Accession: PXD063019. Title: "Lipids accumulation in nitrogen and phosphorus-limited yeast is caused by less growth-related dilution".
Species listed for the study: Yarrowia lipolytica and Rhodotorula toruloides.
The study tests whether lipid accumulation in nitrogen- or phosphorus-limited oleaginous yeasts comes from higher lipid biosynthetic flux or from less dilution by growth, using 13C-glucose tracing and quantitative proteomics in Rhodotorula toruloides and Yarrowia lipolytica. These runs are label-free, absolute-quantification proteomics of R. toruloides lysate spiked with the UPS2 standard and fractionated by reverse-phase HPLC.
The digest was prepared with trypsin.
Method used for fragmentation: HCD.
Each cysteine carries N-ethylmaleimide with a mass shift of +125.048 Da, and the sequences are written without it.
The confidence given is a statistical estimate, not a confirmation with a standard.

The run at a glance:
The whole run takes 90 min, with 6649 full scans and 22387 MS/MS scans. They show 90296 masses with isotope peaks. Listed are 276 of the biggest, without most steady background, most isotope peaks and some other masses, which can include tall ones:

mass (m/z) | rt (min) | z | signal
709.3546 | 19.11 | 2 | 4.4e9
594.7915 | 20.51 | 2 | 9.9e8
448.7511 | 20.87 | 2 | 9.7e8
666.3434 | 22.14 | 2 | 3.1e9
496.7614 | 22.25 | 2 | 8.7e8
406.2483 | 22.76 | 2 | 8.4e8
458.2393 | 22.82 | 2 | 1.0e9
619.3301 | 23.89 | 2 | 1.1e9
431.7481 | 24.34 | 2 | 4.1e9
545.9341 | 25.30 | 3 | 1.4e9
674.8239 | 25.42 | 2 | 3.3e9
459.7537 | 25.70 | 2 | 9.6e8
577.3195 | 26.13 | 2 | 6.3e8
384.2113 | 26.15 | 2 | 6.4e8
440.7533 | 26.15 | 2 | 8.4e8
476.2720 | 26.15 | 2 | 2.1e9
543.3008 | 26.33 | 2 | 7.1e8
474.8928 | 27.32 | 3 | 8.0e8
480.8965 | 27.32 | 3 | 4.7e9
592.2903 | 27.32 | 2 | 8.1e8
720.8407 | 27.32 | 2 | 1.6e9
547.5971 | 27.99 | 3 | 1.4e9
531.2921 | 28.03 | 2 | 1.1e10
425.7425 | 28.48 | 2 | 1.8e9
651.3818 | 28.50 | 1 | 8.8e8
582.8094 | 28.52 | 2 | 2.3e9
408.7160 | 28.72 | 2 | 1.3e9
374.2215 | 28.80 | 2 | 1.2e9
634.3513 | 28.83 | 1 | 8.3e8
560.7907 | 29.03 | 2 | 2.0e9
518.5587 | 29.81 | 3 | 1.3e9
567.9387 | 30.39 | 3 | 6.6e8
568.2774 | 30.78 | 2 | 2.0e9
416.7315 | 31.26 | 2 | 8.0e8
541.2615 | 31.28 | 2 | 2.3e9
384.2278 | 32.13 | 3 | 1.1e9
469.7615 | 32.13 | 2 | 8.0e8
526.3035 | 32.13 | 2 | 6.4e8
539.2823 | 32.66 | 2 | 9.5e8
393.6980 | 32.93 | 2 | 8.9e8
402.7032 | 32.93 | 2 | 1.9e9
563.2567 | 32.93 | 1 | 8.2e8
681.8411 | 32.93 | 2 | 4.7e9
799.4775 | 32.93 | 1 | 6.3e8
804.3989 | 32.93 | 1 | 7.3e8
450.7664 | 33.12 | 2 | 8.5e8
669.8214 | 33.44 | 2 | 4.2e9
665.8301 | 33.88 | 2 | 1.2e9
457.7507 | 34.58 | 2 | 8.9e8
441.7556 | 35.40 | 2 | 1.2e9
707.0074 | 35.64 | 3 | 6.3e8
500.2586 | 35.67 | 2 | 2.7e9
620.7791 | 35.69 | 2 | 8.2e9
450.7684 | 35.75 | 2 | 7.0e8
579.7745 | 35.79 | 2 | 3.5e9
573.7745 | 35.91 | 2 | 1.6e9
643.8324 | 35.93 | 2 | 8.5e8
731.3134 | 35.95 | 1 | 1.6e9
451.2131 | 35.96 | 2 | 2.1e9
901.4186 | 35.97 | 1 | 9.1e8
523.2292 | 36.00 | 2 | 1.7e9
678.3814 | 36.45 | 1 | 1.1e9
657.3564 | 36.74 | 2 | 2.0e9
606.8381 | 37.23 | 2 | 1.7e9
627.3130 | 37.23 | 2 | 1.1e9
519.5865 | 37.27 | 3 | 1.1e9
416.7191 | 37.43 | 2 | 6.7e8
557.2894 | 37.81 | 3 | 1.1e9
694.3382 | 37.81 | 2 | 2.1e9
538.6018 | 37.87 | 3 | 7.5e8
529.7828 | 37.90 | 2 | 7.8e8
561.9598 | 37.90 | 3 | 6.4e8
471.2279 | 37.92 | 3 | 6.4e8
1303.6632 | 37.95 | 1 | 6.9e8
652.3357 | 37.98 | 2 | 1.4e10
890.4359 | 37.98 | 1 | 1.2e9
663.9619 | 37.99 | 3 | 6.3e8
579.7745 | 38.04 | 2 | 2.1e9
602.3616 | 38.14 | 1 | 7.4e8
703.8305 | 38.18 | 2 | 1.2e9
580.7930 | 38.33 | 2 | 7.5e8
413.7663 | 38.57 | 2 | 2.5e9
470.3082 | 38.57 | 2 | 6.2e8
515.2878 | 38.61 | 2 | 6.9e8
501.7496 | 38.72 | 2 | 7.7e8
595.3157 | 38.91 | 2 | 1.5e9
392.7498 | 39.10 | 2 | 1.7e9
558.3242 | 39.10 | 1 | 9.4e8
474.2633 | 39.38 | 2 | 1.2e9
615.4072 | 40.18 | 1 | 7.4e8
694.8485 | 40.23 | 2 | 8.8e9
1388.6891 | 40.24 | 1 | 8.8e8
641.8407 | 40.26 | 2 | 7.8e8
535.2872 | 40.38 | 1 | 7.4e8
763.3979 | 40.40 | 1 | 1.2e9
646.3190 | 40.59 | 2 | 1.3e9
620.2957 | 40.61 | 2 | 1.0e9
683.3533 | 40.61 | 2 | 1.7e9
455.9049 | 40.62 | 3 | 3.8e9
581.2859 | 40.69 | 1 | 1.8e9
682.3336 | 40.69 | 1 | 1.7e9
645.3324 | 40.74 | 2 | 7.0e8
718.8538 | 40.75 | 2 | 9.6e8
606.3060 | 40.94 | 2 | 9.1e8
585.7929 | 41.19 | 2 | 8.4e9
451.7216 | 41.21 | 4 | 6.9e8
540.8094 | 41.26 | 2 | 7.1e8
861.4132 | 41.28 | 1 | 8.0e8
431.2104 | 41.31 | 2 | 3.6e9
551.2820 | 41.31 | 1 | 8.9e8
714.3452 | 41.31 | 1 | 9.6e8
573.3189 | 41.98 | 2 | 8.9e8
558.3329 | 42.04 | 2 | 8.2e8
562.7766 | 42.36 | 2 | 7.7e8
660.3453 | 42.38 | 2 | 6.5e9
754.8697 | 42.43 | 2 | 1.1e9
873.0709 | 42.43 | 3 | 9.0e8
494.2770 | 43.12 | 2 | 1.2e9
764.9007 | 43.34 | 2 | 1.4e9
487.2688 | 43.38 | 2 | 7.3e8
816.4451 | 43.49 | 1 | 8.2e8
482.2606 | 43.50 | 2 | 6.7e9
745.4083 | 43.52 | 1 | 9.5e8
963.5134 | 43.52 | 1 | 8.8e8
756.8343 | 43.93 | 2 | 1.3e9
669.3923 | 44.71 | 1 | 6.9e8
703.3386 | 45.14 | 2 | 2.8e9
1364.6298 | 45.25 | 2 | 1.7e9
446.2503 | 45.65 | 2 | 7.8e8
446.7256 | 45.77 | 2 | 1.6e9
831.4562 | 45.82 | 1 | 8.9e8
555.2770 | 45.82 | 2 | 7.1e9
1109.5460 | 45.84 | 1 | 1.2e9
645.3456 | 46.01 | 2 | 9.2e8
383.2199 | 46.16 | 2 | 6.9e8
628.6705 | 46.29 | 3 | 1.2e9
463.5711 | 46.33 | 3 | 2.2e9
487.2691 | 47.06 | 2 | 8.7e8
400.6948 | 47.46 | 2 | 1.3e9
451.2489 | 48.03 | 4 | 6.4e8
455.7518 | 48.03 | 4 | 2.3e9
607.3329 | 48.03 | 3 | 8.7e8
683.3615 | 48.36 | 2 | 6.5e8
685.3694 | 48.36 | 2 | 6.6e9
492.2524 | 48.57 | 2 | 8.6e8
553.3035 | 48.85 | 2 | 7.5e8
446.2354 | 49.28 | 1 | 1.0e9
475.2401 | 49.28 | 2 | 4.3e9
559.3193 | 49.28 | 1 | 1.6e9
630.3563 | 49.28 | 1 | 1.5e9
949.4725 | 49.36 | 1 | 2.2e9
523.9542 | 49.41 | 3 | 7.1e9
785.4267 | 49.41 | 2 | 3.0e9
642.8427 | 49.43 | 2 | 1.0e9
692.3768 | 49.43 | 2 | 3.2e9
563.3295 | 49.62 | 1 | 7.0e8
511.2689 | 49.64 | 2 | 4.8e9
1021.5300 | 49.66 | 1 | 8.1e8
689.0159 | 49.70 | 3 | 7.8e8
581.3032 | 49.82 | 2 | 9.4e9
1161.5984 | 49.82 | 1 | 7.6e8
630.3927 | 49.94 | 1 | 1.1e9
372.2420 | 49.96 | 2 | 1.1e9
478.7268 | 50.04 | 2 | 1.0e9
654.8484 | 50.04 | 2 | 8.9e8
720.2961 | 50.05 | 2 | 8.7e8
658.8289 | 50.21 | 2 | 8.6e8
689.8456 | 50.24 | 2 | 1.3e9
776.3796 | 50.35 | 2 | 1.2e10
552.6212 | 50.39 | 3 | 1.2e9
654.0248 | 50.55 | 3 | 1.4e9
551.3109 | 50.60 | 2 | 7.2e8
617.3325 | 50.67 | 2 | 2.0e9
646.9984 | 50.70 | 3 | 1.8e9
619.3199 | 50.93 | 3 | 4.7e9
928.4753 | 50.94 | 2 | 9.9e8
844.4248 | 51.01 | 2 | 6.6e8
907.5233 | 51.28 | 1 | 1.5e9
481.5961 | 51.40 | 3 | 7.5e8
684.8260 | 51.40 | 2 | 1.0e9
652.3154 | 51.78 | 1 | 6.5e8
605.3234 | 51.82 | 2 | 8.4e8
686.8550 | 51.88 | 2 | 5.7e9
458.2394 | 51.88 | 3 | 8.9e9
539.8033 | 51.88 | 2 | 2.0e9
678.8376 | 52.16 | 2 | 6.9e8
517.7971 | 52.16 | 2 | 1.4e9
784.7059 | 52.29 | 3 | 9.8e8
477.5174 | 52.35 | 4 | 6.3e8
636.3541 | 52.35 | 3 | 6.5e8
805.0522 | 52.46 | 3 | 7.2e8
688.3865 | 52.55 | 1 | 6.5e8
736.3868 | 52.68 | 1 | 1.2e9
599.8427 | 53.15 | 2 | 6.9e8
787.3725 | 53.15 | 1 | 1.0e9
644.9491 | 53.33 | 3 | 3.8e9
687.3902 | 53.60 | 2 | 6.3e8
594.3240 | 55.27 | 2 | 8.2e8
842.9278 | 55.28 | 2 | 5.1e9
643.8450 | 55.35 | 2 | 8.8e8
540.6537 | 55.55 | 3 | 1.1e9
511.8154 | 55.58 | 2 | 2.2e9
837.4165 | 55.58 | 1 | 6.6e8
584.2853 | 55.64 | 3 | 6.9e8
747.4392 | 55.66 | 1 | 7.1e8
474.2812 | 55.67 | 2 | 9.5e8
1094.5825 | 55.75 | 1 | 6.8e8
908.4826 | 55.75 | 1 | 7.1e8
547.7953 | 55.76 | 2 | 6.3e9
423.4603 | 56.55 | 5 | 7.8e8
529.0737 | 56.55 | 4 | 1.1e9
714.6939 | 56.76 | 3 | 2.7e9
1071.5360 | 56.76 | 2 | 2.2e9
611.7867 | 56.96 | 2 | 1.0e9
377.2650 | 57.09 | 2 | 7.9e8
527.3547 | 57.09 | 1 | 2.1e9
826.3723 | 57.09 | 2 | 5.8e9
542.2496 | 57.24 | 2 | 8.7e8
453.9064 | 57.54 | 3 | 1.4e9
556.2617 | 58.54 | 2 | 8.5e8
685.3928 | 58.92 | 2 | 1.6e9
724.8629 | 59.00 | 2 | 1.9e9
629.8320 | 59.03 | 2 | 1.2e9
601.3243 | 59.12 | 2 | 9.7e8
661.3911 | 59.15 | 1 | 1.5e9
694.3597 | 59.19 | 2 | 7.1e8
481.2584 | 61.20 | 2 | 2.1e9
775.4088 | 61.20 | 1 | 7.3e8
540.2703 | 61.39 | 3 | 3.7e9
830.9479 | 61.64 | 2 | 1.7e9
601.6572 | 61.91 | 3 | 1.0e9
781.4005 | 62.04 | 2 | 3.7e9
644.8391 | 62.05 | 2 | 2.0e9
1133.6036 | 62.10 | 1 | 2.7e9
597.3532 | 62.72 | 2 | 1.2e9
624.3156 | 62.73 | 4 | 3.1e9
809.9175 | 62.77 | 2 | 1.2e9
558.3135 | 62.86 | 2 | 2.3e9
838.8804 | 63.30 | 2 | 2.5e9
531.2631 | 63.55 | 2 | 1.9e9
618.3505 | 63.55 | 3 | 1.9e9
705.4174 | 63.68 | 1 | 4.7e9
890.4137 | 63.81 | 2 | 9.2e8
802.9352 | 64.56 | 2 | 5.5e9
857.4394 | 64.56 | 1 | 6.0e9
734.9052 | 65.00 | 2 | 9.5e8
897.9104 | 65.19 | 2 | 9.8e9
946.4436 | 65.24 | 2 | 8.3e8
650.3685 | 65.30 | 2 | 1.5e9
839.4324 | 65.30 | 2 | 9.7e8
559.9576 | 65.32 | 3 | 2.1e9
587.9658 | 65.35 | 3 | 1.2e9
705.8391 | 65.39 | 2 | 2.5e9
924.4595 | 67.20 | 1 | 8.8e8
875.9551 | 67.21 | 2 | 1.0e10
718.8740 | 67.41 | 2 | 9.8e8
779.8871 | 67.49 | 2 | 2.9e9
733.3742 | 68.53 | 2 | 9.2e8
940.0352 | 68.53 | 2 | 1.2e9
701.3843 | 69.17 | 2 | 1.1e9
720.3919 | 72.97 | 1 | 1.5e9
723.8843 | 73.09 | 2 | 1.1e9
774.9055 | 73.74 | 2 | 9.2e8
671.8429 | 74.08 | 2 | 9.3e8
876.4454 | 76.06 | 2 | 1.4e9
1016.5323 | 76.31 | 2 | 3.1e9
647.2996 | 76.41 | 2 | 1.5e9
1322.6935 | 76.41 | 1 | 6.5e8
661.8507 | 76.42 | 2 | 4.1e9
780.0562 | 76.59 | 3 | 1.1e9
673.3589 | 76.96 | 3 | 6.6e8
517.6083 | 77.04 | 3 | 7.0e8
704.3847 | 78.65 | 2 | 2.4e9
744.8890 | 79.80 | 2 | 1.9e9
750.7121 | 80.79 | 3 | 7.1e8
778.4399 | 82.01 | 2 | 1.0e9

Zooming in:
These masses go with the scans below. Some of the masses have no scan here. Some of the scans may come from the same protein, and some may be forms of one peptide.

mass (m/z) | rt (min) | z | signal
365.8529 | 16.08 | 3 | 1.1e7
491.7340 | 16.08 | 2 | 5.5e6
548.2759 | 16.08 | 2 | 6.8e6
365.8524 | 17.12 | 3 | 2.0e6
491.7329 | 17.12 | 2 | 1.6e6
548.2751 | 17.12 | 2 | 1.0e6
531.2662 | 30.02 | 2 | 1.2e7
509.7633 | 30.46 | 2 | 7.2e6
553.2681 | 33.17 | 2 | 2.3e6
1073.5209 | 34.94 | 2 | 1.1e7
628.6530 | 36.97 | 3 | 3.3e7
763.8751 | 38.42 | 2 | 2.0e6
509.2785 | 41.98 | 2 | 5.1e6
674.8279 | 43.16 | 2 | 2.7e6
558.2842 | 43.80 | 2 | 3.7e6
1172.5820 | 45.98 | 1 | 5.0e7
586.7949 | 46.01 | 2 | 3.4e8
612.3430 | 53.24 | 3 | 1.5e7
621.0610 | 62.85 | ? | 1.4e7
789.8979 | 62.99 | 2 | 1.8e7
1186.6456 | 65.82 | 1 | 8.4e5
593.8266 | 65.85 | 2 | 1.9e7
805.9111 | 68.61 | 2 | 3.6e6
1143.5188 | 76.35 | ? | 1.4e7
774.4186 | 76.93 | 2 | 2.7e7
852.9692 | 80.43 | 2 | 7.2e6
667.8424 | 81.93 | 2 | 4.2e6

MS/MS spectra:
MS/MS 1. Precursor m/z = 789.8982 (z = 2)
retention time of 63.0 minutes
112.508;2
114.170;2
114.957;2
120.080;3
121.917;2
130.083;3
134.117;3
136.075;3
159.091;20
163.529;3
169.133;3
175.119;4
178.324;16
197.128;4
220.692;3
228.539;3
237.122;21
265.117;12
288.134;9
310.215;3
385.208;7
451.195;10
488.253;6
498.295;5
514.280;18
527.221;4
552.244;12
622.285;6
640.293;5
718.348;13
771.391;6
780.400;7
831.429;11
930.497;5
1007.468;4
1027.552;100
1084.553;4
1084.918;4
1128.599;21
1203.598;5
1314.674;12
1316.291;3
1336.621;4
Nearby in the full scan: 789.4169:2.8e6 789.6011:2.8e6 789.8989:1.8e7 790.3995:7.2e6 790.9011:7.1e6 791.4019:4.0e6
Matches:
* TYWTPVLTEAQNR (99%)
Protein: BY PROTMAP: gi|472585211|gb|EMS22777.1| C6 transcription factor [Rhodosporidium toruloides NP11] gi|647400022|emb|CDR45106.1| RHTO0S10e05072g1_1 [Rhodosporidium toruloides] (FGENESH: predicted gene_6.195, A0A0K3CFR6)
Peak annotations: y9 1027.552; a2 237.122; y10 1128.599; W immonium 159.091; y9++ 514.280; y6 718.348; y11 1314.674; b4 552.244; b2 265.117; y7 831.429; b3 451.195; internal WT 288.134; y4 488.253; y8 930.497; y1 175.119; internal PV 197.128; internal PV-CO 169.133; Y immonium 136.075

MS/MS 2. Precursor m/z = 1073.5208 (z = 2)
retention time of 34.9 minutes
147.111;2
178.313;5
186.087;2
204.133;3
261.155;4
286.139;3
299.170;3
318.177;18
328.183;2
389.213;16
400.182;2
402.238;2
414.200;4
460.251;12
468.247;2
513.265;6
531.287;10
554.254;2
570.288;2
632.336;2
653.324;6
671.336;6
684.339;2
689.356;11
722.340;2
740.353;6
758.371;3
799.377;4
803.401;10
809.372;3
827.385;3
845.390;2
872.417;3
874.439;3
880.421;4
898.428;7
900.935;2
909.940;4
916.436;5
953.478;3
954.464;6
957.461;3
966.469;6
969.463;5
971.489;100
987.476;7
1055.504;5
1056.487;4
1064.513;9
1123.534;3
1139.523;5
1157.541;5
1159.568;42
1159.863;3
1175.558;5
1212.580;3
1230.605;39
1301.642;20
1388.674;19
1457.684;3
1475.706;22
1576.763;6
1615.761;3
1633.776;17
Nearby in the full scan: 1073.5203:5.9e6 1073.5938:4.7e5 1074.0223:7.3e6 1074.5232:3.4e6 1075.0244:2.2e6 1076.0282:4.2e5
Matches:
* VDLGQGTSSAASTPANGTAAAGGGK (99%)
Protein: BY PROTMAP: gi|472585211|gb|EMS22777.1| C6 transcription factor [Rhodosporidium toruloides NP11] gi|647400022|emb|CDR45106.1| RHTO0S10e05072g1_1 [Rhodosporidium toruloides] (FGENESH: predicted gene_6.195, A0A0K3CFR6)
Peak annotations: y12 971.489; y14 1159.568; y15 1230.605; y18 1475.706; y16 1301.642; y17 1388.674; y4 318.177; y20 1633.776; y5 389.213; y6 460.251; y9 689.356; y10 803.401; y7 531.287; precursor-H2O++ 1064.513; b11 987.476; b10-H2O 898.428; y23++ 966.469; y12-NH3 954.464; b5 513.265; b7-H2O 653.324; b8-H2O 740.353; b7 671.336; y19 1576.763; b10 916.436; b11-H2O 969.463; b13-H2O 1157.541; y13-NH3 1055.504; b13 1175.558; y3 261.155; b12-H2O 1056.487; y22++ 909.940; internal DLGQ 414.200; internal LGQ 299.170; y12-H2O 953.478; internal DLG 286.139; b8 758.371; y23-H2O++ 957.461; y21-H2O++ 872.417; b9-H2O 827.385; y11 874.439; y2 204.133; b18 1615.761; b16 1457.684; internal GQ 186.087; b6 570.288; b3 328.183; y8 632.336; y1 147.111

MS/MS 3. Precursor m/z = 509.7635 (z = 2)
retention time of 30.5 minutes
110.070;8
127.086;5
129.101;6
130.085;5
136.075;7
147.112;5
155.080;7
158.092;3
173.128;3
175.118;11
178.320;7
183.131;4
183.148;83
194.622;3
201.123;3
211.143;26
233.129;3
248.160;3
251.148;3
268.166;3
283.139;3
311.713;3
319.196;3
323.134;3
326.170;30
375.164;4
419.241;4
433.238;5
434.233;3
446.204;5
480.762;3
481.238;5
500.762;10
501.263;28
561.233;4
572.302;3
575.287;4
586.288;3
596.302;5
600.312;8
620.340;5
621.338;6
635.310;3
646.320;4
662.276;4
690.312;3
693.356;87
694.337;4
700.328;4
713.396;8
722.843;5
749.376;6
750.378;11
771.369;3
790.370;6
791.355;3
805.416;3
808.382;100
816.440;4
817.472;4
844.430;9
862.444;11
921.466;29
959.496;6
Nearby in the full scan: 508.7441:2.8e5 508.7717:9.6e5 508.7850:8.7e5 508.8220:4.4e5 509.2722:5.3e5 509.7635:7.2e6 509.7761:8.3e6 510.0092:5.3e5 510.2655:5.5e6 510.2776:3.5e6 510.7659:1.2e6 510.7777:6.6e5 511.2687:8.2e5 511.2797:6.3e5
Matches:
* PIDPYNATK (99%)
Protein: BY PROTMAP: gi|472581495|gb|EMS19229.1| C-3 sterol dehydrogenase [Rhodosporidium toruloides NP11] gi|647397053|emb|CDR39821.1| RHTO0S04e10154g1_1 [Rhodosporidium toruloides] (FGENESH: predicted gene_1.414, A0A0K3C6T5)
Peak annotations: y7 808.382; y6 693.356; a2 183.148; b3 326.170; y8 921.466; b2 211.143; precursor-H2O++ 500.762; Y immonium 136.075; y1-H2O 129.101; y7-H2O 790.370; internal PYNA 446.204; y4 433.238; y1-NH3 130.085; y5 596.302; y1 147.112; b6 700.328; internal PYN 375.164; b7 771.369; y7-NH3 791.355; y2 248.160; y3 319.196; b5 586.288

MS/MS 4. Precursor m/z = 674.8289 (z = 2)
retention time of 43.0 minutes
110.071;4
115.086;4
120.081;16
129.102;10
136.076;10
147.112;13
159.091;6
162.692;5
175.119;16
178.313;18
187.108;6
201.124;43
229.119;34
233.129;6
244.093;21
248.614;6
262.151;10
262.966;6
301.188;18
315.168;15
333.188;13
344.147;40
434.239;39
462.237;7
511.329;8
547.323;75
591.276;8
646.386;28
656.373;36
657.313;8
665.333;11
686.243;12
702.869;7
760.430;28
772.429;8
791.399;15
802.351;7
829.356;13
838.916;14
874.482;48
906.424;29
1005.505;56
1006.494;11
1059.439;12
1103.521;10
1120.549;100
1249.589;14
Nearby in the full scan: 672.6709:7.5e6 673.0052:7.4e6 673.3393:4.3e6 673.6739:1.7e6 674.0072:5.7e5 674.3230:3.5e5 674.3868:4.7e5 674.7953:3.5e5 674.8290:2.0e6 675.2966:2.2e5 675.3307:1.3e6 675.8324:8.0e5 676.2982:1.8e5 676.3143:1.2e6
Matches:
* VEDMNNVITASR (99%)
Protein: 60S ribosomal protein L36 (B0I71DRAFT_127865, A0A1D8NKM1, Yarrowia lipolytica)
Peak annotations: y10 1120.549; y5 547.323; y9 1005.505; y8 874.482; a2 201.124; b3 344.147; y4 434.239; b2 229.119; y7 760.430; y6 646.386; y1 175.119; y11 1249.589; y3 333.188; b6-NH3 686.243; y2 262.151; y10-NH3 1103.521; b7 802.351

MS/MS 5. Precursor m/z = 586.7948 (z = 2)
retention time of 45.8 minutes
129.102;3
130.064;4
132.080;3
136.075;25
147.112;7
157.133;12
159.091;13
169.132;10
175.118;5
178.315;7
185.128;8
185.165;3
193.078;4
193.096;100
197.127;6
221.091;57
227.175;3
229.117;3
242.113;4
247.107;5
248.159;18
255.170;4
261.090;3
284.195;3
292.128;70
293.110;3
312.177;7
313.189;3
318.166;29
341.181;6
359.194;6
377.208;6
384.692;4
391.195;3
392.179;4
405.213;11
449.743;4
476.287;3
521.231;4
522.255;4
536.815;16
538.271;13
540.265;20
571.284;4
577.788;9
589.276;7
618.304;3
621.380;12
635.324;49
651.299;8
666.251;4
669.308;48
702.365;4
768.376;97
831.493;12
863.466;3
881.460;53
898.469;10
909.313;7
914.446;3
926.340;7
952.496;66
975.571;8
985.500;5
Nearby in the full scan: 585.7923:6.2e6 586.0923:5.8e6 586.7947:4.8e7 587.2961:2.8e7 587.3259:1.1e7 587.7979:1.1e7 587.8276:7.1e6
Matches:
* GYALVEYETK (99%)
Protein: FGENESH: predicted gene_8.422 protein (FGENESH: predicted gene_8.422, A0A0K3CNF1)
Peak annotations: a2 193.096; y6 768.376; b3 292.128; y8 952.496; b2 221.091; y7 881.460; y5 669.308; Y immonium 136.075; y4 540.265; y2 248.159; internal AL-CO 157.133; b4 405.213; precursor-H2O++ 577.788; internal AL 185.128; y5-H2O 651.299; y1 147.112; y3-H2O 359.194; y4-H2O 522.255; internal VEY 392.179; y6++ 384.692; y1-H2O 129.102; internal VE 229.117; internal ALV 284.195

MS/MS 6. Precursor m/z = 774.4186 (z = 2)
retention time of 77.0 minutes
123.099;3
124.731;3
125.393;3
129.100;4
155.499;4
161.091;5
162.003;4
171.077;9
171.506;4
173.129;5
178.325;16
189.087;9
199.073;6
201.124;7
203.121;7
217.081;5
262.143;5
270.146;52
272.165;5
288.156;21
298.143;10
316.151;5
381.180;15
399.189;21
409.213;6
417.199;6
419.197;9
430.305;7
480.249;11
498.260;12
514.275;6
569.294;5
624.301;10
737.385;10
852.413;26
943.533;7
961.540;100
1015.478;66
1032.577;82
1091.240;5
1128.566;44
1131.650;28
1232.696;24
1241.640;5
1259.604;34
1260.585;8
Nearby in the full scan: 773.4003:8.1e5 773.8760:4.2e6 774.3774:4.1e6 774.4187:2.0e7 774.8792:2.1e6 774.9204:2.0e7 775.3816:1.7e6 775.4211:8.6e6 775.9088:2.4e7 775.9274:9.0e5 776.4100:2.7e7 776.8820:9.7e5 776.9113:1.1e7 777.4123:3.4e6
Matches:
* ESVTVAPTFDALGLK (90%)
Protein: RNA helicase (RHTO0S_07e08218g, A0A061B629)
Peak annotations: y9 961.540; y10 1032.577; internal APT 270.146; y11 1131.650; y12 1232.696; b4-H2O 399.189; a3 288.156; b5-H2O 498.260; b3-H2O 298.143; a2 189.087; internal VT 201.124; y9-H2O 943.533; y4 430.305; b2-H2O 199.073; b4 417.199; internal VT-CO 173.129; b6-H2O 569.294; b2 217.081; b3 316.151

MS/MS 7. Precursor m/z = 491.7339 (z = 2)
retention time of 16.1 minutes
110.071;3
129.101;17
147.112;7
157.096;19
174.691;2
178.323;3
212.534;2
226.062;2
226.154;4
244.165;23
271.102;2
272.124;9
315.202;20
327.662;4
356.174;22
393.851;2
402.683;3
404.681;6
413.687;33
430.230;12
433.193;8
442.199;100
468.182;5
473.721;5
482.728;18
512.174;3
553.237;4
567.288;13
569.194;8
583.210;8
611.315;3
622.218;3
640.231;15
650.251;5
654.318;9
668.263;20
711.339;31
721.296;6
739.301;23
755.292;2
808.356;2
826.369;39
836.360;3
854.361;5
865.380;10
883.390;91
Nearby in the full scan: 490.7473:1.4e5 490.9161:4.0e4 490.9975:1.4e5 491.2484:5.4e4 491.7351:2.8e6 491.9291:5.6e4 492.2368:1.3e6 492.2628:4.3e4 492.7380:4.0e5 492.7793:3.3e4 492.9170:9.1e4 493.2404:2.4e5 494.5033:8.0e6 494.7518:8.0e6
Matches:
* VGDGSHDAPK (99%)
Protein: Large ribosomal subunit protein mL45 (FGENESH: predicted gene_3.263, A0A0K3CFH2)
Peak annotations: y9++ 442.199; y9 883.390; y8 826.369; y8++ 413.687; y7 711.339; y2 244.165; b8 739.301; y7++ 356.174; y3 315.202; b7 668.263; b2 157.096; precursor-H2O++ 482.728; a2 129.101; y5 567.288; y4 430.230; y9-H2O 865.380; b3 272.124; y6 654.318; y9-H2O++ 433.193; y1 147.112; y8-H2O++ 404.681; b8-H2O 721.296; b7-H2O 650.251; y2-H2O 226.154; b6 553.237; y6++ 327.662; H immonium 110.071; b9 836.360; y8-H2O 808.356

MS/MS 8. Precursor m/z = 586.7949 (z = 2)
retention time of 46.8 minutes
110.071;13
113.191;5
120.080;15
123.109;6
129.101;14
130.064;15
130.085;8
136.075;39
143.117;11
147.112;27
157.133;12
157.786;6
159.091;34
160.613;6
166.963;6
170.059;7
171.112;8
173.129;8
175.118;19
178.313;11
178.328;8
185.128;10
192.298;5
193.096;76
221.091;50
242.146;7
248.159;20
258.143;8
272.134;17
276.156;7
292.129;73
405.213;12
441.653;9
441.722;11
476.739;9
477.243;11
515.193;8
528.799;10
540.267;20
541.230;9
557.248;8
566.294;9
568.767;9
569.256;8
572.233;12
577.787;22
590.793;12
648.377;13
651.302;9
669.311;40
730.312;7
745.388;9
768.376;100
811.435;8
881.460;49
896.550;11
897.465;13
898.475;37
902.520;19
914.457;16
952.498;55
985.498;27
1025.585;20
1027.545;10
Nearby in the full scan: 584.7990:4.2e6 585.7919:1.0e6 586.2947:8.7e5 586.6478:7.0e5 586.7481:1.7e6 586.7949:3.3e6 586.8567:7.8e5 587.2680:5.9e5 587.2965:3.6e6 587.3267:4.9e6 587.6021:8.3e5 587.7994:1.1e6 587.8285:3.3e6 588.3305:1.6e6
Same precursor as scan 5. Shared peaks include that scan's b4, y1, y2, y4, y5, y6, y7 and y8.
Matches:
* GYALVEYETK (99%)
Protein: FGENESH: predicted gene_8.422 protein (FGENESH: predicted gene_8.422, A0A0K3CNF1)
Peak annotations: y6 768.376; a2 193.096; b3 292.129; y8 952.498; b2 221.091; y7 881.460; y5 669.311; Y immonium 136.075; y1 147.112; precursor-H2O++ 577.787; y2 248.159; y4 540.267; y1-H2O 129.101; b4 405.213; internal AL-CO 157.133; internal AL 185.128; y5-H2O 651.302; y1-NH3 130.085

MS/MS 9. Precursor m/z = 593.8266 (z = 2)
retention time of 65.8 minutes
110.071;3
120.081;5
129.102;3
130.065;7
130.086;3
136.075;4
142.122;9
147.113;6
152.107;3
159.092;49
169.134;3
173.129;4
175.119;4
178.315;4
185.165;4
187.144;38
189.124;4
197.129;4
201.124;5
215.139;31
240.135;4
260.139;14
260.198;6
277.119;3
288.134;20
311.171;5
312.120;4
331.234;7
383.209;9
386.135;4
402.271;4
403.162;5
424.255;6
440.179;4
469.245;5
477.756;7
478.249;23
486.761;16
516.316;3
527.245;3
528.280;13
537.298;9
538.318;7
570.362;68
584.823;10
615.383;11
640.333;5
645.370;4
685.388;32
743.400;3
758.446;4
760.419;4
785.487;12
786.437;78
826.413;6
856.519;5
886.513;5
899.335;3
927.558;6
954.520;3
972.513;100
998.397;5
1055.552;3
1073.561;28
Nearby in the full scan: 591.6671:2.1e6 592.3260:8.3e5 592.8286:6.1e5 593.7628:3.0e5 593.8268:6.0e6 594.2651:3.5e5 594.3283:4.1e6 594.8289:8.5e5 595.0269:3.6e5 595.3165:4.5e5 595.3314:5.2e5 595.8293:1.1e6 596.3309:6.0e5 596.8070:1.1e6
Matches:
* ITWTDPAAALK (99%)
Protein: BY PROTMAP: gi|472585211|gb|EMS22777.1| C6 transcription factor [Rhodosporidium toruloides NP11] gi|647400022|emb|CDR45106.1| RHTO0S10e05072g1_1 [Rhodosporidium toruloides] (FGENESH: predicted gene_6.195, A0A0K3CFR6)
Peak annotations: y9 972.513; y8 786.437; y6 570.362; W immonium 159.092; a2 187.144; y7 685.388; b2 215.139; y10 1073.561; y9-NH3++ 478.249; internal TW 288.134; y9++ 486.761; internal TW-CO 260.139; y10-H2O++ 528.280; precursor-H2O++ 584.823; b3-H2O 383.209; y3 331.234; y9-H2O++ 477.756; y2 260.198; y1 147.113; internal PAAAL 424.255; internal PAAA 311.171; internal WTD 403.162; b2-H2O 197.129; internal PAA 240.135; y4 402.271; y1-H2O 129.102; y1-NH3 130.086; y10-H2O 1055.552

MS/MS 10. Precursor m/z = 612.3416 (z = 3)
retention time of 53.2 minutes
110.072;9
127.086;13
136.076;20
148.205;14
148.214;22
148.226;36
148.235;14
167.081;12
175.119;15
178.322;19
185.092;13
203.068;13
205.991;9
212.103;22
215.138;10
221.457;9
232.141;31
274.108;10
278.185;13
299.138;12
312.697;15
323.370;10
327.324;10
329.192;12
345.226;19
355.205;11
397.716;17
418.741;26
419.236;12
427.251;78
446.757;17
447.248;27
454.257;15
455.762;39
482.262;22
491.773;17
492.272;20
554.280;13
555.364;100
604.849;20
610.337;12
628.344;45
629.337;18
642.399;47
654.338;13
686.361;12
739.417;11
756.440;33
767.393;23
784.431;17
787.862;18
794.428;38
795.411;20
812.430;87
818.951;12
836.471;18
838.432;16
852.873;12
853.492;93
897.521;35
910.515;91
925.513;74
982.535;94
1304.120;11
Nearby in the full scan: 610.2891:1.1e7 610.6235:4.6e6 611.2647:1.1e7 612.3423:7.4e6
Matches:
* ATRPTTPSLGPNSPLLGR (99%)
Protein: BY PROTMAP: gi|472585658|gb|EMS23209.1| Ras GTPase-activating protein [Rhodosporidium toruloides NP11] gi|647400654|emb|CDR46321.1| RHTO0S12e02960g1_1 [Rhodosporidium toruloides] (FGENESH: predicted gene_14.141, A0A0K3CQH9)
Peak annotations: y5 555.364; b10 982.535; y8 853.492; y9 910.515; b8 812.430; y8++ 427.251; b9 925.513; y6 642.399; b6 628.344; y9++ 455.762; a9 897.521; y7 756.440; y2 232.141; y9-NH3++ 447.248; y8-NH3++ 418.741; internal PN 212.103; b10++ iso1 492.272; y3 345.226; y8-NH3 836.471; a8 784.431; b10++ 491.773; y9-H2O++ 446.757; b8-H2O++ 397.716; y1 175.119; y6-H2O++ 312.697; b9-H2O++ 454.257; internal PS 185.092; y5++ 278.185; b3 329.192; b6-H2O 610.337; internal PNS 299.138; internal PS-H2O 167.081; y7-NH3 739.417

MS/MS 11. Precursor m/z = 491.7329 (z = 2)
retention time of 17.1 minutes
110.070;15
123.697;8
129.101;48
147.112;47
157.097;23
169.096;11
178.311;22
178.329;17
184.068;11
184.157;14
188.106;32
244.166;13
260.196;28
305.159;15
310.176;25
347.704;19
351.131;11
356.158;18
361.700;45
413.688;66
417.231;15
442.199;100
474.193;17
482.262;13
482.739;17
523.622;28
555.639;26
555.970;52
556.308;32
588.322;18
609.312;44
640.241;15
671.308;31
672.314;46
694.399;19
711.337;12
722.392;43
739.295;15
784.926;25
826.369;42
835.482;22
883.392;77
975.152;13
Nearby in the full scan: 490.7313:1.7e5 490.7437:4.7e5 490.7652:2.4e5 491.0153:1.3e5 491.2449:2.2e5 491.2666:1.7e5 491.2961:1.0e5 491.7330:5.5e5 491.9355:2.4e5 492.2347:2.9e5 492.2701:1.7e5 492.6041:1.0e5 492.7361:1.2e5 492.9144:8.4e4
Same precursor as scan 7. Shared peaks include scan 7's b8, y1, y2, y7, y8, y8++, y9 and y9++.
Matches:
* VGDGSHDAPK (99%)
Protein: Large ribosomal subunit protein mL45 (FGENESH: predicted gene_3.263, A0A0K3CFH2)
Peak annotations: y9++ 442.199; y9 883.392; y8++ 413.688; a2 129.101; y1 147.112; y8 826.369; b2 157.097; H immonium 110.070; b8 739.295; y2 244.166; y7 711.337

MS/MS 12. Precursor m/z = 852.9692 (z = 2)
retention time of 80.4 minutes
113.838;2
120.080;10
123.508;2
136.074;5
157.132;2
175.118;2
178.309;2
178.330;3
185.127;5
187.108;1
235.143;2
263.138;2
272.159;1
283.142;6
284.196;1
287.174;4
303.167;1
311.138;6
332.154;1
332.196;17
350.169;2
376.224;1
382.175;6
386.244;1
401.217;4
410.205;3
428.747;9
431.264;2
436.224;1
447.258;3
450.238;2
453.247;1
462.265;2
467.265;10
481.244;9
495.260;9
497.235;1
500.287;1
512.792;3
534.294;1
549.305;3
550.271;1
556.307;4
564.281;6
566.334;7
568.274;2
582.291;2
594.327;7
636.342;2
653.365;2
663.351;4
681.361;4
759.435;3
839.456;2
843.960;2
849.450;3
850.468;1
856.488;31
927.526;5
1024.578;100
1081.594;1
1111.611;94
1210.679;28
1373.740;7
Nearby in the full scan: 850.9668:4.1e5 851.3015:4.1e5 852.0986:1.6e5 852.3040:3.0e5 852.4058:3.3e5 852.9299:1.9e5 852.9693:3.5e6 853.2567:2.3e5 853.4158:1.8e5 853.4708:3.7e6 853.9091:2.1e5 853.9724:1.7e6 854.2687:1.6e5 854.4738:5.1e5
Matches:
* LAFYVSPAPPSLSSLR (99%)
Protein: BY PROTMAP: gi|342318945|gb|EGU10900.1| Proteophosphoglycan ppg4 [Rhodotorula glutinis ATCC 204091] (FGENESH: predicted gene_17.200, A0A0K3CVX5)
Peak annotations: y10 1024.578; y11 1111.611; y8 856.488; y12 1210.679; b3 332.196; a4 467.265; F immonium 120.080; y8++ 428.747; b4 495.260; internal AFYV 481.244; y13 1373.740; a5 566.334; b5 594.327; internal AFY 382.175; internal FY-CO 283.142; internal FY 311.138; b2 185.127; y9 927.526; Y immonium 136.074; y11++ 556.307; b6 681.361; b6-H2O 663.351; y10++ 512.792; y7 759.435; b8 849.450; internal FYV 410.205; a2 157.132; internal YVS 350.169; y4 462.265; y1 175.118; internal YV 263.138; a6 653.365; internal YV-CO 235.143; precursor-H2O++ 843.960; y8-NH3 839.456; internal VS 187.108; internal FYVS 497.235

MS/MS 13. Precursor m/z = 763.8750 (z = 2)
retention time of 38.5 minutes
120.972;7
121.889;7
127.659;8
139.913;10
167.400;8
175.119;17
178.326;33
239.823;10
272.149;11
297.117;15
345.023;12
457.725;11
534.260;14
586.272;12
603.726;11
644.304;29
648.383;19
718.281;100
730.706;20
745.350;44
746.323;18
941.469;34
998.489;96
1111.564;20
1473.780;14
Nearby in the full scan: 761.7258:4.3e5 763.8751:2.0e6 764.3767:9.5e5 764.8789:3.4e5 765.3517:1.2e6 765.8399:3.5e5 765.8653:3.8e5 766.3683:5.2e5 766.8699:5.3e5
Matches:
* EGQTLGPVTPEGEGR (90%)
Protein: FGENESH: predicted gene_11.117 protein (FGENESH: predicted gene_11.117, A0A0K3CMR9)
Peak annotations: y10 998.489; y7 745.350; y9 941.469; y6 644.304; y11 1111.564; y1 175.119; b3-H2O 297.117; b6 586.272

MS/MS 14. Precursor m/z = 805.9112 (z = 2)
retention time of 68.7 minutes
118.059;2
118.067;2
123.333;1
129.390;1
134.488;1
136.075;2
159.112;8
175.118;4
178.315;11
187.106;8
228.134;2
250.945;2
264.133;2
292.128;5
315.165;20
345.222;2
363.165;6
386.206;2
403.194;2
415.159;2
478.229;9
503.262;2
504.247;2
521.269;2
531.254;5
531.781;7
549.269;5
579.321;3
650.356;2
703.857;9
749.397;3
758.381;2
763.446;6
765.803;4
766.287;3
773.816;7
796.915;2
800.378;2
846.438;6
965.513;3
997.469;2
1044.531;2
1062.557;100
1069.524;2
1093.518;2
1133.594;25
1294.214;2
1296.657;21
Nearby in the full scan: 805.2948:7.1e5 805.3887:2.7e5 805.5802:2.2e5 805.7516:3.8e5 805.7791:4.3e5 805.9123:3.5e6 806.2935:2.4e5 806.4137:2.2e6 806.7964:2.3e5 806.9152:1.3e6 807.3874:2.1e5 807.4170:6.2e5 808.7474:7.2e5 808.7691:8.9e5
Matches:
* SVQYAPSDLAFSGLR (99%)
Protein: FAD-binding domain-containing protein (AAT19DRAFT_13566, A0A2T0ABW9)
Peak annotations: y10 1062.557; y11 1133.594; y12 1296.657; b3 315.165; b4 478.229; y13-H2O++ 703.857; a2 159.112; b2 187.106; y10++ 531.781; y7 763.446; internal QYA 363.165; b5-H2O 531.254; b5 549.269; internal QY 292.128; y1 175.118; y5 579.321; y9 965.513; internal VQ 228.134; y6 650.356; y10-H2O 1044.531; internal QY-CO 264.133; precursor-H2O++ 796.915; y3 345.222; Y immonium 136.075; a5 521.269

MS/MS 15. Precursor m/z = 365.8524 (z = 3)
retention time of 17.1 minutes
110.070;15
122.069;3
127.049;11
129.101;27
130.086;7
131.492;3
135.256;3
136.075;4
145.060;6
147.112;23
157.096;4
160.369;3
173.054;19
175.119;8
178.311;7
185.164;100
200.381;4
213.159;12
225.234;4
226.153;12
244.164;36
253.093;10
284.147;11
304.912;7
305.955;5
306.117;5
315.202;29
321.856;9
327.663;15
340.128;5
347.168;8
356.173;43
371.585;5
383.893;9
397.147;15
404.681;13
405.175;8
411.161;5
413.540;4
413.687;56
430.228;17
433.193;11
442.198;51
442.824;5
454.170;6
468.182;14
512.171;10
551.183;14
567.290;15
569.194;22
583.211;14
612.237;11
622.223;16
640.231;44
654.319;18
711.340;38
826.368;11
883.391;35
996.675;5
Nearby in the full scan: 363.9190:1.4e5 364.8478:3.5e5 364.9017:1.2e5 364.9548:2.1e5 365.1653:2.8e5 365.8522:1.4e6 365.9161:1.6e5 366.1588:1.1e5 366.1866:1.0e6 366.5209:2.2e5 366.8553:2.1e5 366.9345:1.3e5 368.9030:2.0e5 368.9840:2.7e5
Compared with scan 7, this peptide measures about 113.08 Da heavier. The peaks in common include that scan's y6, y6++, y7, y7++, y8, y8++, y9 and y9++.
Matches:
* LVGDGSHDAPK (99%)
Protein: Large ribosomal subunit protein mL45 (FGENESH: predicted gene_3.263, A0A0K3CFH2)
Peak annotations: a2 185.164; y8++ 413.687; y9++ 442.198; y7++ 356.173; y7 711.340; y2 244.164; y9 883.391; y3 315.202; y1-H2O 129.101; y1 147.112; internal GD 173.054; y6 654.319; y4 430.228; y5 567.290; y6++ 327.663; internal DGSH 397.147; H immonium 110.070; y8-H2O++ 404.681; y2-H2O 226.153; b2 213.159; y5++ 284.147; y8 826.368; y9-H2O++ 433.193; internal GS-H2O 127.049; internal HD 253.093; y8-NH3++ 405.175; y7-H2O++ 347.168; y1-NH3 130.086; internal GS 145.060; internal SHDA 411.161; internal VG 157.096

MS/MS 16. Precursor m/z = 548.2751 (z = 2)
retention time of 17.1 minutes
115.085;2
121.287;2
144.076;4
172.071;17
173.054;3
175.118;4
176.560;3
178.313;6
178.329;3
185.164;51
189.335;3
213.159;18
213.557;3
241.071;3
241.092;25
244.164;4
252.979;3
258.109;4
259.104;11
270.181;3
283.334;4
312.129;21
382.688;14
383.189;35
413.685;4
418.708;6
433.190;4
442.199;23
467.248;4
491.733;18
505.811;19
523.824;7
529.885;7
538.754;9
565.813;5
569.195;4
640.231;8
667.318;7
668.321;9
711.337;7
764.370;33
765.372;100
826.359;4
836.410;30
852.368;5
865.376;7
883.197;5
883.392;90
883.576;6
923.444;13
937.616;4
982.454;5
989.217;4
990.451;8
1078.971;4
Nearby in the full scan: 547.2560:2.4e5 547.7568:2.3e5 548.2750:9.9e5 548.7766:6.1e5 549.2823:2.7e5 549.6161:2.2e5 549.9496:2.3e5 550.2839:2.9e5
The same neutral mass as scan 15, in a different charge state and at about the same time. The peaks in common include that scan's b2, y2, y7, y8, y8++, y9 and y9++.
Matches:
* LVGDGSHDAPK (99%)
Protein: Large ribosomal subunit protein mL45 (FGENESH: predicted gene_3.263, A0A0K3CFH2)
Peak annotations: y9 883.392; a2 185.164; y9++ 442.199; b2 213.159; y10++ 491.733; y7 711.337; y9-H2O 865.376; b9 852.368; y10 982.454; y8 826.359; y8++ 413.685; y9-H2O++ 433.190; y2 244.164; b3 270.181

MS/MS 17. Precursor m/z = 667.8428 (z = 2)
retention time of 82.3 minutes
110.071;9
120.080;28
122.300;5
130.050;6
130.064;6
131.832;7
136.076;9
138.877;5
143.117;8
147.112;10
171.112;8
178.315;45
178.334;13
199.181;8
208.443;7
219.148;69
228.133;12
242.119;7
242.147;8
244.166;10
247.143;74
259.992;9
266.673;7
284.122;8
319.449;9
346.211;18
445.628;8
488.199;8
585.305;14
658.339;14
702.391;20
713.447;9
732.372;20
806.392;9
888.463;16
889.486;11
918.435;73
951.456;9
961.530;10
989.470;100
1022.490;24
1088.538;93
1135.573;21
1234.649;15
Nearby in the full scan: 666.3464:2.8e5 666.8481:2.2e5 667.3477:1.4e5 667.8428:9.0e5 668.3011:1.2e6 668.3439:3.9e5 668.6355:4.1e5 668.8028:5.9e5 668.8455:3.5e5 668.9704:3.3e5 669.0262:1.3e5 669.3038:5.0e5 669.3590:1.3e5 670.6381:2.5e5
Matches:
* VFVAGEFGFFSK (99%)
Protein: mannan endo-1,4-beta-mannosidase (FGENESH: predicted gene_7.227, A0A0K3CLA4)
Peak annotations: y9 989.470; y10 1088.538; b2 247.143; y8 918.435; a2 219.148; F immonium 120.080; y6 732.372; b3 346.211; y5 585.305; internal VAG 228.133; y1 147.112; internal VA-CO 143.117; internal VA 171.112

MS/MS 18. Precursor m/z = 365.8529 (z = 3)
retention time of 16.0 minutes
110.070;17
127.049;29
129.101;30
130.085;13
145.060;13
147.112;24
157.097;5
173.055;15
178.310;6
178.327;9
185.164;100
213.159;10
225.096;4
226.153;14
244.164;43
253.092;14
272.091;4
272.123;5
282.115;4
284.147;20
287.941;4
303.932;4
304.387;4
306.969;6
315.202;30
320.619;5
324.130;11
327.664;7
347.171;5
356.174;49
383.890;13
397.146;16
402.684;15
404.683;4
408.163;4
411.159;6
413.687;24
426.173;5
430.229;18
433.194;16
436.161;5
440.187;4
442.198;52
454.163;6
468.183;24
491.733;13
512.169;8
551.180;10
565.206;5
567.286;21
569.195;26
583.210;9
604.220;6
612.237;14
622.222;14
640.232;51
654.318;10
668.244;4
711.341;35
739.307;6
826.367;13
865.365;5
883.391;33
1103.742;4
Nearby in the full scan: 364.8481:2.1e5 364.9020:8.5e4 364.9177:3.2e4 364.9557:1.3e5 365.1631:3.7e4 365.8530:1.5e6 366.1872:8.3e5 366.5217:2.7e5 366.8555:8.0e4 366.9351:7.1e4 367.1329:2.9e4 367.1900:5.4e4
Same neutral mass as scan 16, at another charge. Recurring here: scan 16's b2, y2, y7, y8, y8++, y9, y9++ and y10++.
Matches:
* LVGDGSHDAPK (99%)
Protein: Large ribosomal subunit protein mL45 (FGENESH: predicted gene_3.263, A0A0K3CFH2)
Peak annotations: a2 185.164; y9++ 442.198; y7++ 356.174; y2 244.164; y7 711.341; y9 883.391; y1-H2O 129.101; y3 315.202; internal GS-H2O 127.049; y8++ 413.687; y1 147.112; y5 567.286; y5++ 284.147; y4 430.229; H immonium 110.070; internal DGSH 397.146; y9-H2O++ 433.194; internal GD 173.055; y2-H2O 226.153; internal HD 253.092; y1-NH3 130.085; y8 826.367; y10++ 491.733; internal GS 145.060; internal HDA 324.130; b2 213.159; y6 654.318; y6++ 327.664; internal SHDA 411.159; internal VG 157.097; y7-H2O++ 347.171; internal VGD 272.123; internal SH 225.096; y8-H2O++ 404.683

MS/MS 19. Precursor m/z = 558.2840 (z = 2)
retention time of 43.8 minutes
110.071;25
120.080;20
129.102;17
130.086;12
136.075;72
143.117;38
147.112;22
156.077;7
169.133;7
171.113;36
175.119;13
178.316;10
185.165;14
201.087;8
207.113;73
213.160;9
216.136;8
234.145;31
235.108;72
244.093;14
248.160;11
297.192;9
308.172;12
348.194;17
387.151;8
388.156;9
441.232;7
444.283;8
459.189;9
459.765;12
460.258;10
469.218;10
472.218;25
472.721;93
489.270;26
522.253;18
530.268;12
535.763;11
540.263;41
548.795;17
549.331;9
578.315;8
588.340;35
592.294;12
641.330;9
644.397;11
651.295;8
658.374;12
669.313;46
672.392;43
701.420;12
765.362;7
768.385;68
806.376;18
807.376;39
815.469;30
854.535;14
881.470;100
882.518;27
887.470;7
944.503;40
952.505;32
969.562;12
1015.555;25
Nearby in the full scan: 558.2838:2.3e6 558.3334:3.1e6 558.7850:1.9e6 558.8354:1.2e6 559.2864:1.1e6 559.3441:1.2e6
Relative to scan 5, this peptide measures about 57.02 Da lighter. The peaks in common include that scan's y1, y2, y4, y5, y6, y7 and y8. Moved by the same mass: scan 5's b3 to 235.108 (b2 here), b4 to 348.194 (b3 here).
Matches:
* YALVEYETK (99%)
Protein: FGENESH: predicted gene_8.422 protein (FGENESH: predicted gene_8.422, A0A0K3CNF1)
Peak annotations: y7 881.470; a2 207.113; Y immonium 136.075; b2 235.108; y6 768.385; y5 669.313; y4 540.263; y8 952.505; y1 147.112; y4-H2O 522.253; y1-H2O 129.102; b3 348.194; internal LV-CO 185.165; y1-NH3 130.086; y2 248.160; internal LV 213.160; y5-H2O 651.295; y7++ 441.232

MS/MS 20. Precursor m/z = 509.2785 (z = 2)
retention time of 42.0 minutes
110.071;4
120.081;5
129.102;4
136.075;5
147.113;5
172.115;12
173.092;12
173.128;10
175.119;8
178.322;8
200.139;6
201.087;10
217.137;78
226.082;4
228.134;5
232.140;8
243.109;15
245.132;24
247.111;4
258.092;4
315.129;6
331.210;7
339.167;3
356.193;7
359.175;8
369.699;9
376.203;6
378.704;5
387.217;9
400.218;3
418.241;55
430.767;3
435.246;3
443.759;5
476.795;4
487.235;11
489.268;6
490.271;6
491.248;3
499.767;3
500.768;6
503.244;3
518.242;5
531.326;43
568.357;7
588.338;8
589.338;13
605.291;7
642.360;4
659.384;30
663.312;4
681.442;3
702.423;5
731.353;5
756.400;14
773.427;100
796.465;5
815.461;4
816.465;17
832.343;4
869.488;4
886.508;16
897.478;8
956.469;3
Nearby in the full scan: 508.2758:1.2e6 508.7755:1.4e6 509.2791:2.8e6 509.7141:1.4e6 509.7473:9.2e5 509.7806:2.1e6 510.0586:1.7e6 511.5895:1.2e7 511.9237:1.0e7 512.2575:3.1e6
Matches:
* MLNQISVGR (99%)
Protein: BY PROTMAP: gi|472585658|gb|EMS23209.1| Ras GTPase-activating protein [Rhodosporidium toruloides NP11] gi|647400654|emb|CDR46321.1| RHTO0S12e02960g1_1 [Rhodosporidium toruloides] (FGENESH: predicted gene_14.141, A0A0K3CQH9)
Peak annotations: y7 773.427; a2 217.137; y4 418.241; y5 531.326; y6 659.384; b2 245.132; y8 886.508; internal NQ 243.109; y7-NH3 756.400; b4 487.235; y7++ 387.217; b3 359.175; y2 232.140; y1 175.119; internal LNQ 356.193; y3 331.210; internal LN-CO 200.139; precursor-NH3++ 500.768; y7-NH3++ 378.704; internal LN 228.134; y8++ 443.759; y8-NH3 869.488; y6-NH3 642.360; y8-NH3++ 435.246

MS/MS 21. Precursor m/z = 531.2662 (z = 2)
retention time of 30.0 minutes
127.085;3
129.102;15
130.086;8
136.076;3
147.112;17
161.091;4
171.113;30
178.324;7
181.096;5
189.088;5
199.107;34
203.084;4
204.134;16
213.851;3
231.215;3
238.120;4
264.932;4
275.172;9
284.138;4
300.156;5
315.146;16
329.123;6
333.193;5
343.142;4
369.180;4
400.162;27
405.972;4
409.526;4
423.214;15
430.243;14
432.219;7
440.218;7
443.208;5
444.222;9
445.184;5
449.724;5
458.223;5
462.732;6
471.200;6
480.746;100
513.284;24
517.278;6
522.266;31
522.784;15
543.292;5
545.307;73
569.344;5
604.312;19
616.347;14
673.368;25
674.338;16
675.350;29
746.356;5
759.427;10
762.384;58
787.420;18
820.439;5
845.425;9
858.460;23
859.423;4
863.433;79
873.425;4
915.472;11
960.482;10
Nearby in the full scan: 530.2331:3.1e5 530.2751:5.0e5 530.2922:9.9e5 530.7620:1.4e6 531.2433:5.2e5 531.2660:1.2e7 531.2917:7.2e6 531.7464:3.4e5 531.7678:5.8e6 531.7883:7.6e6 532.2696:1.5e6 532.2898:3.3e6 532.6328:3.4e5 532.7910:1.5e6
Matches:
* TPTSASSPWK (99%)
Protein: BY PROTMAP: gi|472585658|gb|EMS23209.1| Ras GTPase-activating protein [Rhodosporidium toruloides NP11] gi|647400654|emb|CDR46321.1| RHTO0S12e02960g1_1 [Rhodosporidium toruloides] (FGENESH: predicted gene_14.141, A0A0K3CQH9)
Peak annotations: y9++ 480.746; y8 863.433; y7 762.384; b2 199.107; precursor-H2O++ 522.266; a2 171.113; y6 675.350; y5 604.312; y1 147.112; y8-H2O++ 423.214; y1-H2O 129.102; y3 430.243; y9 960.482; y8-H2O 845.425; y1-NH3 130.086; y8++ 432.219; b5-H2O 440.218; y4 517.278; b3 300.156; b2-H2O 181.096; y2 333.193; b5 458.223; internal TS 189.088; internal TS-CO 161.091; b4-H2O 369.180; internal PW 284.138
Likely interfering peptide: RATDVMIAGK (2+), giving y2 204.134; y3 275.172; b4 444.222; b5 543.292; b7 787.420; b9 915.472

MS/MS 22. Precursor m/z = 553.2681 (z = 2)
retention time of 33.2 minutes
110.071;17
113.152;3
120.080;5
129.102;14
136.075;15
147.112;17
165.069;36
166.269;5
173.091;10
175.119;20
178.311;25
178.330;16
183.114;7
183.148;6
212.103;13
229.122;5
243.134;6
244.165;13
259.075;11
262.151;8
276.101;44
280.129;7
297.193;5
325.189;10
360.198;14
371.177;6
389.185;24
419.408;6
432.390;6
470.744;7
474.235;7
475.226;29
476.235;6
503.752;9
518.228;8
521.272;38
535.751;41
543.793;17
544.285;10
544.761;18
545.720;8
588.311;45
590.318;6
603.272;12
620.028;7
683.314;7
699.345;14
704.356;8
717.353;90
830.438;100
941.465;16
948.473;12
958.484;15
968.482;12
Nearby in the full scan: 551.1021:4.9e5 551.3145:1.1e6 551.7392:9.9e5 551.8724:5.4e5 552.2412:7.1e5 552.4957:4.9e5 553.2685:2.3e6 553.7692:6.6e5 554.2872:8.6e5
Matches:
* M[+15.9949]QLELDNAR (99%)
Protein: TBP-associated factor 12 (FGENESH: predicted gene_11.317, A0A0K3CNB7)
Peak annotations: y7 830.438; y6 717.353; y5 588.311; b2 276.101; precursor-CH4SO++ 521.272; y4 475.226; b3 389.185; y1 175.119; precursor-NH3++ 544.761; y8-NH3 941.465; y6-H2O 699.345; y3 360.198; b2-CH4SO 212.103; b2-NH3 259.075; b3-CH4SO 325.189; b4 518.228; y8-H2O++ 470.744; b3-H2O 371.177; internal LE 243.134

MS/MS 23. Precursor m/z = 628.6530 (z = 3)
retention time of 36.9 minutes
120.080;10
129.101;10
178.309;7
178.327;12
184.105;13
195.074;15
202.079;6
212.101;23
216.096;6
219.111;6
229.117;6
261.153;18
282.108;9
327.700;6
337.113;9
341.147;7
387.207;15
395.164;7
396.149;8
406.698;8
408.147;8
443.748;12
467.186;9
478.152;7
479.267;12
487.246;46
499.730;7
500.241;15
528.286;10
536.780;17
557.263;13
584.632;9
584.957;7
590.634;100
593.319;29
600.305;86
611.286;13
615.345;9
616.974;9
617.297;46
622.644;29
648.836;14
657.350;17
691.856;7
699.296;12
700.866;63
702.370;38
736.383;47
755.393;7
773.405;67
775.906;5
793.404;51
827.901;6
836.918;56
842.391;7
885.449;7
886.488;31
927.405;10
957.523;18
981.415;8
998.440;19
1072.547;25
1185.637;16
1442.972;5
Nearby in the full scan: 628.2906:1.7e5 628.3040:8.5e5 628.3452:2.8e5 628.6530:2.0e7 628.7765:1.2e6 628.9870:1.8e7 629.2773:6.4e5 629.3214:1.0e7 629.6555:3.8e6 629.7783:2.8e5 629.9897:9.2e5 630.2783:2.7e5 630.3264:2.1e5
Matches:
* NPSNASQLDALASKPENK (99%)
Protein: Short-chain dehydrogenase/reductase SDR family protein (FGENESH: predicted gene_1.829, A0A0K3C7Y8)
Peak annotations: y17+++ 590.634; y7 773.405; y13++ 700.866; y16++ 836.918; y15++ 793.404; y14++ 736.383; y4 487.246; y6 702.370; y8 886.488; precursor-H2O+++ 622.644; y11++ 593.319; y10 1072.547; b2 212.101; b10 998.440; y9 957.523; y2 261.153; y12++ 657.350; y10++ 536.780; y11 1185.637; y7++ 387.207; b2-NH3 195.074; y12-NH3++ 648.836; a2 184.105; y9++ 479.267; y8++ 443.748; b7 699.296; b9 927.405; y1-H2O 129.101; b5-NH3 467.186; b3-NH3 282.108; y5 615.345; b4-NH3 396.149; b10-NH3 981.415; y13-H2O++ 691.856; y7-H2O 755.393; b4-H2O 395.164; y17++ 885.449; internal LD 229.117; internal SQ 216.096; internal SN 202.079

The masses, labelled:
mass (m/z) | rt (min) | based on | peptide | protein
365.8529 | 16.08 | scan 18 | LVGDGSHDAPK | Large ribosomal subunit protein mL45 (A0A0K3CFH2)
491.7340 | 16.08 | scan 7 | VGDGSHDAPK | Large ribosomal subunit protein mL45 (A0A0K3CFH2)
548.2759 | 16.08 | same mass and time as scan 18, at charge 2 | LVGDGSHDAPK | Large ribosomal subunit protein mL45 (A0A0K3CFH2)
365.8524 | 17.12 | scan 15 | LVGDGSHDAPK | Large ribosomal subunit protein mL45 (A0A0K3CFH2)
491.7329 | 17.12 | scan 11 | VGDGSHDAPK | Large ribosomal subunit protein mL45 (A0A0K3CFH2)
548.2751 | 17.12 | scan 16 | LVGDGSHDAPK | Large ribosomal subunit protein mL45 (A0A0K3CFH2)
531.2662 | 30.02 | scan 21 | TPTSASSPWK | BY PROTMAP: gi|472585658|gb|EMS23209.1| Ras GTPase-activating protein [Rhodosporidium toruloides NP11] gi|647400654|emb|CDR46321.1| RHTO0S12e02960g1_1 [Rhodosporidium toruloides] (A0A0K3CQH9)
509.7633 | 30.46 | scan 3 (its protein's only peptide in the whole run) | PIDPYNATK | BY PROTMAP: gi|472581495|gb|EMS19229.1| C-3 sterol dehydrogenase [Rhodosporidium toruloides NP11] gi|647397053|emb|CDR39821.1| RHTO0S04e10154g1_1 [Rhodosporidium toruloides] (A0A0K3C6T5) (rests on one peptide)
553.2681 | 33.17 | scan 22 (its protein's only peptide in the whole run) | M[+15.9949]QLELDNAR | TBP-associated factor 12 (A0A0K3CNB7) (rests on one peptide)
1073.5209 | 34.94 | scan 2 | VDLGQGTSSAASTPANGTAAAGGGK | BY PROTMAP: gi|472585211|gb|EMS22777.1| C6 transcription factor [Rhodosporidium toruloides NP11] gi|647400022|emb|CDR45106.1| RHTO0S10e05072g1_1 [Rhodosporidium toruloides] (A0A0K3CFR6)
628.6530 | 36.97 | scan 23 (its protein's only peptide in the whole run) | NPSNASQLDALASKPENK | Short-chain dehydrogenase/reductase SDR family protein (A0A0K3C7Y8) (rests on one peptide)
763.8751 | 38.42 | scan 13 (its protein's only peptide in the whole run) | EGQTLGPVTPEGEGR | FGENESH: predicted gene_11.117 protein (A0A0K3CMR9) (rests on one peptide)
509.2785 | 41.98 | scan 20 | MLNQISVGR | BY PROTMAP: gi|472585658|gb|EMS23209.1| Ras GTPase-activating protein [Rhodosporidium toruloides NP11] gi|647400654|emb|CDR46321.1| RHTO0S12e02960g1_1 [Rhodosporidium toruloides] (A0A0K3CQH9)
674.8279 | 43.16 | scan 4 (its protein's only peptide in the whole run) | VEDMNNVITASR | 60S ribosomal protein L36 (A0A1D8NKM1) (rests on one peptide)
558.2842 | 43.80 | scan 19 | YALVEYETK | FGENESH: predicted gene_8.422 protein (A0A0K3CNF1)
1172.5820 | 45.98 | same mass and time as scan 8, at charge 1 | GYALVEYETK | FGENESH: predicted gene_8.422 protein (A0A0K3CNF1)
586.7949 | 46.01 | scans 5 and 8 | GYALVEYETK | FGENESH: predicted gene_8.422 protein (A0A0K3CNF1)
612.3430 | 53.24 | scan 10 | ATRPTTPSLGPNSPLLGR | BY PROTMAP: gi|472585658|gb|EMS23209.1| Ras GTPase-activating protein [Rhodosporidium toruloides NP11] gi|647400654|emb|CDR46321.1| RHTO0S12e02960g1_1 [Rhodosporidium toruloides] (A0A0K3CQH9)
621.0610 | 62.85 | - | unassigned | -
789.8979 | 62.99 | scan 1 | TYWTPVLTEAQNR | BY PROTMAP: gi|472585211|gb|EMS22777.1| C6 transcription factor [Rhodosporidium toruloides NP11] gi|647400022|emb|CDR45106.1| RHTO0S10e05072g1_1 [Rhodosporidium toruloides] (A0A0K3CFR6)
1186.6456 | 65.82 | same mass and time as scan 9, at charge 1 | ITWTDPAAALK | BY PROTMAP: gi|472585211|gb|EMS22777.1| C6 transcription factor [Rhodosporidium toruloides NP11] gi|647400022|emb|CDR45106.1| RHTO0S10e05072g1_1 [Rhodosporidium toruloides] (A0A0K3CFR6)
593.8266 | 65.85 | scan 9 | ITWTDPAAALK | BY PROTMAP: gi|472585211|gb|EMS22777.1| C6 transcription factor [Rhodosporidium toruloides NP11] gi|647400022|emb|CDR45106.1| RHTO0S10e05072g1_1 [Rhodosporidium toruloides] (A0A0K3CFR6)
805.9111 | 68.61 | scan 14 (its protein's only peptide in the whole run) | SVQYAPSDLAFSGLR | FAD-binding domain-containing protein (A0A2T0ABW9) (rests on one peptide)
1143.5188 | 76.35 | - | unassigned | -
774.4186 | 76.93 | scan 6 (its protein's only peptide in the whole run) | ESVTVAPTFDALGLK | RNA helicase (A0A061B629) (rests on one peptide)
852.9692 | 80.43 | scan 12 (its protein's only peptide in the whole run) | LAFYVSPAPPSLSSLR | BY PROTMAP: gi|342318945|gb|EGU10900.1| Proteophosphoglycan ppg4 [Rhodotorula glutinis ATCC 204091] (A0A0K3CVX5) (rests on one peptide)
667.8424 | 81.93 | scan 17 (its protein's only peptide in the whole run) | VFVAGEFGFFSK | mannan endo-1,4-beta-mannosidase (A0A0K3CLA4) (rests on one peptide)

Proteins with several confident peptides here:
- Scans 1, 2 and 9: 3 peptides of BY PROTMAP: gi|472585211|gb|EMS22777.1| C6 transcription factor [Rhodosporidium toruloides NP11] gi|647400022|emb|CDR45106.1| RHTO0S10e05072g1_1 [Rhodosporidium toruloides] (FGENESH: predicted gene_6.195, A0A0K3CFR6). These scans cover residues 59-83, 434-444 and 503-515 of its 994 residues.
- Scans 5, 8 and 19: 2 peptides of FGENESH: predicted gene_8.422 protein (FGENESH: predicted gene_8.422, A0A0K3CNF1). These scans cover residues 436-445 of its 508 residues.
- Scans 7, 11, 15, 16 and 18: 2 peptides of Large ribosomal subunit protein mL45 (FGENESH: predicted gene_3.263, A0A0K3CFH2). These scans cover residues 227-237 of its 276 residues.
- Scans 10, 20 and 21: 3 peptides of BY PROTMAP: gi|472585658|gb|EMS23209.1| Ras GTPase-activating protein [Rhodosporidium toruloides NP11] gi|647400654|emb|CDR46321.1| RHTO0S12e02960g1_1 [Rhodosporidium toruloides] (FGENESH: predicted gene_14.141, A0A0K3CQH9). These scans cover residues 68-77, 186-203 and 1212-1220 of its 1636 residues.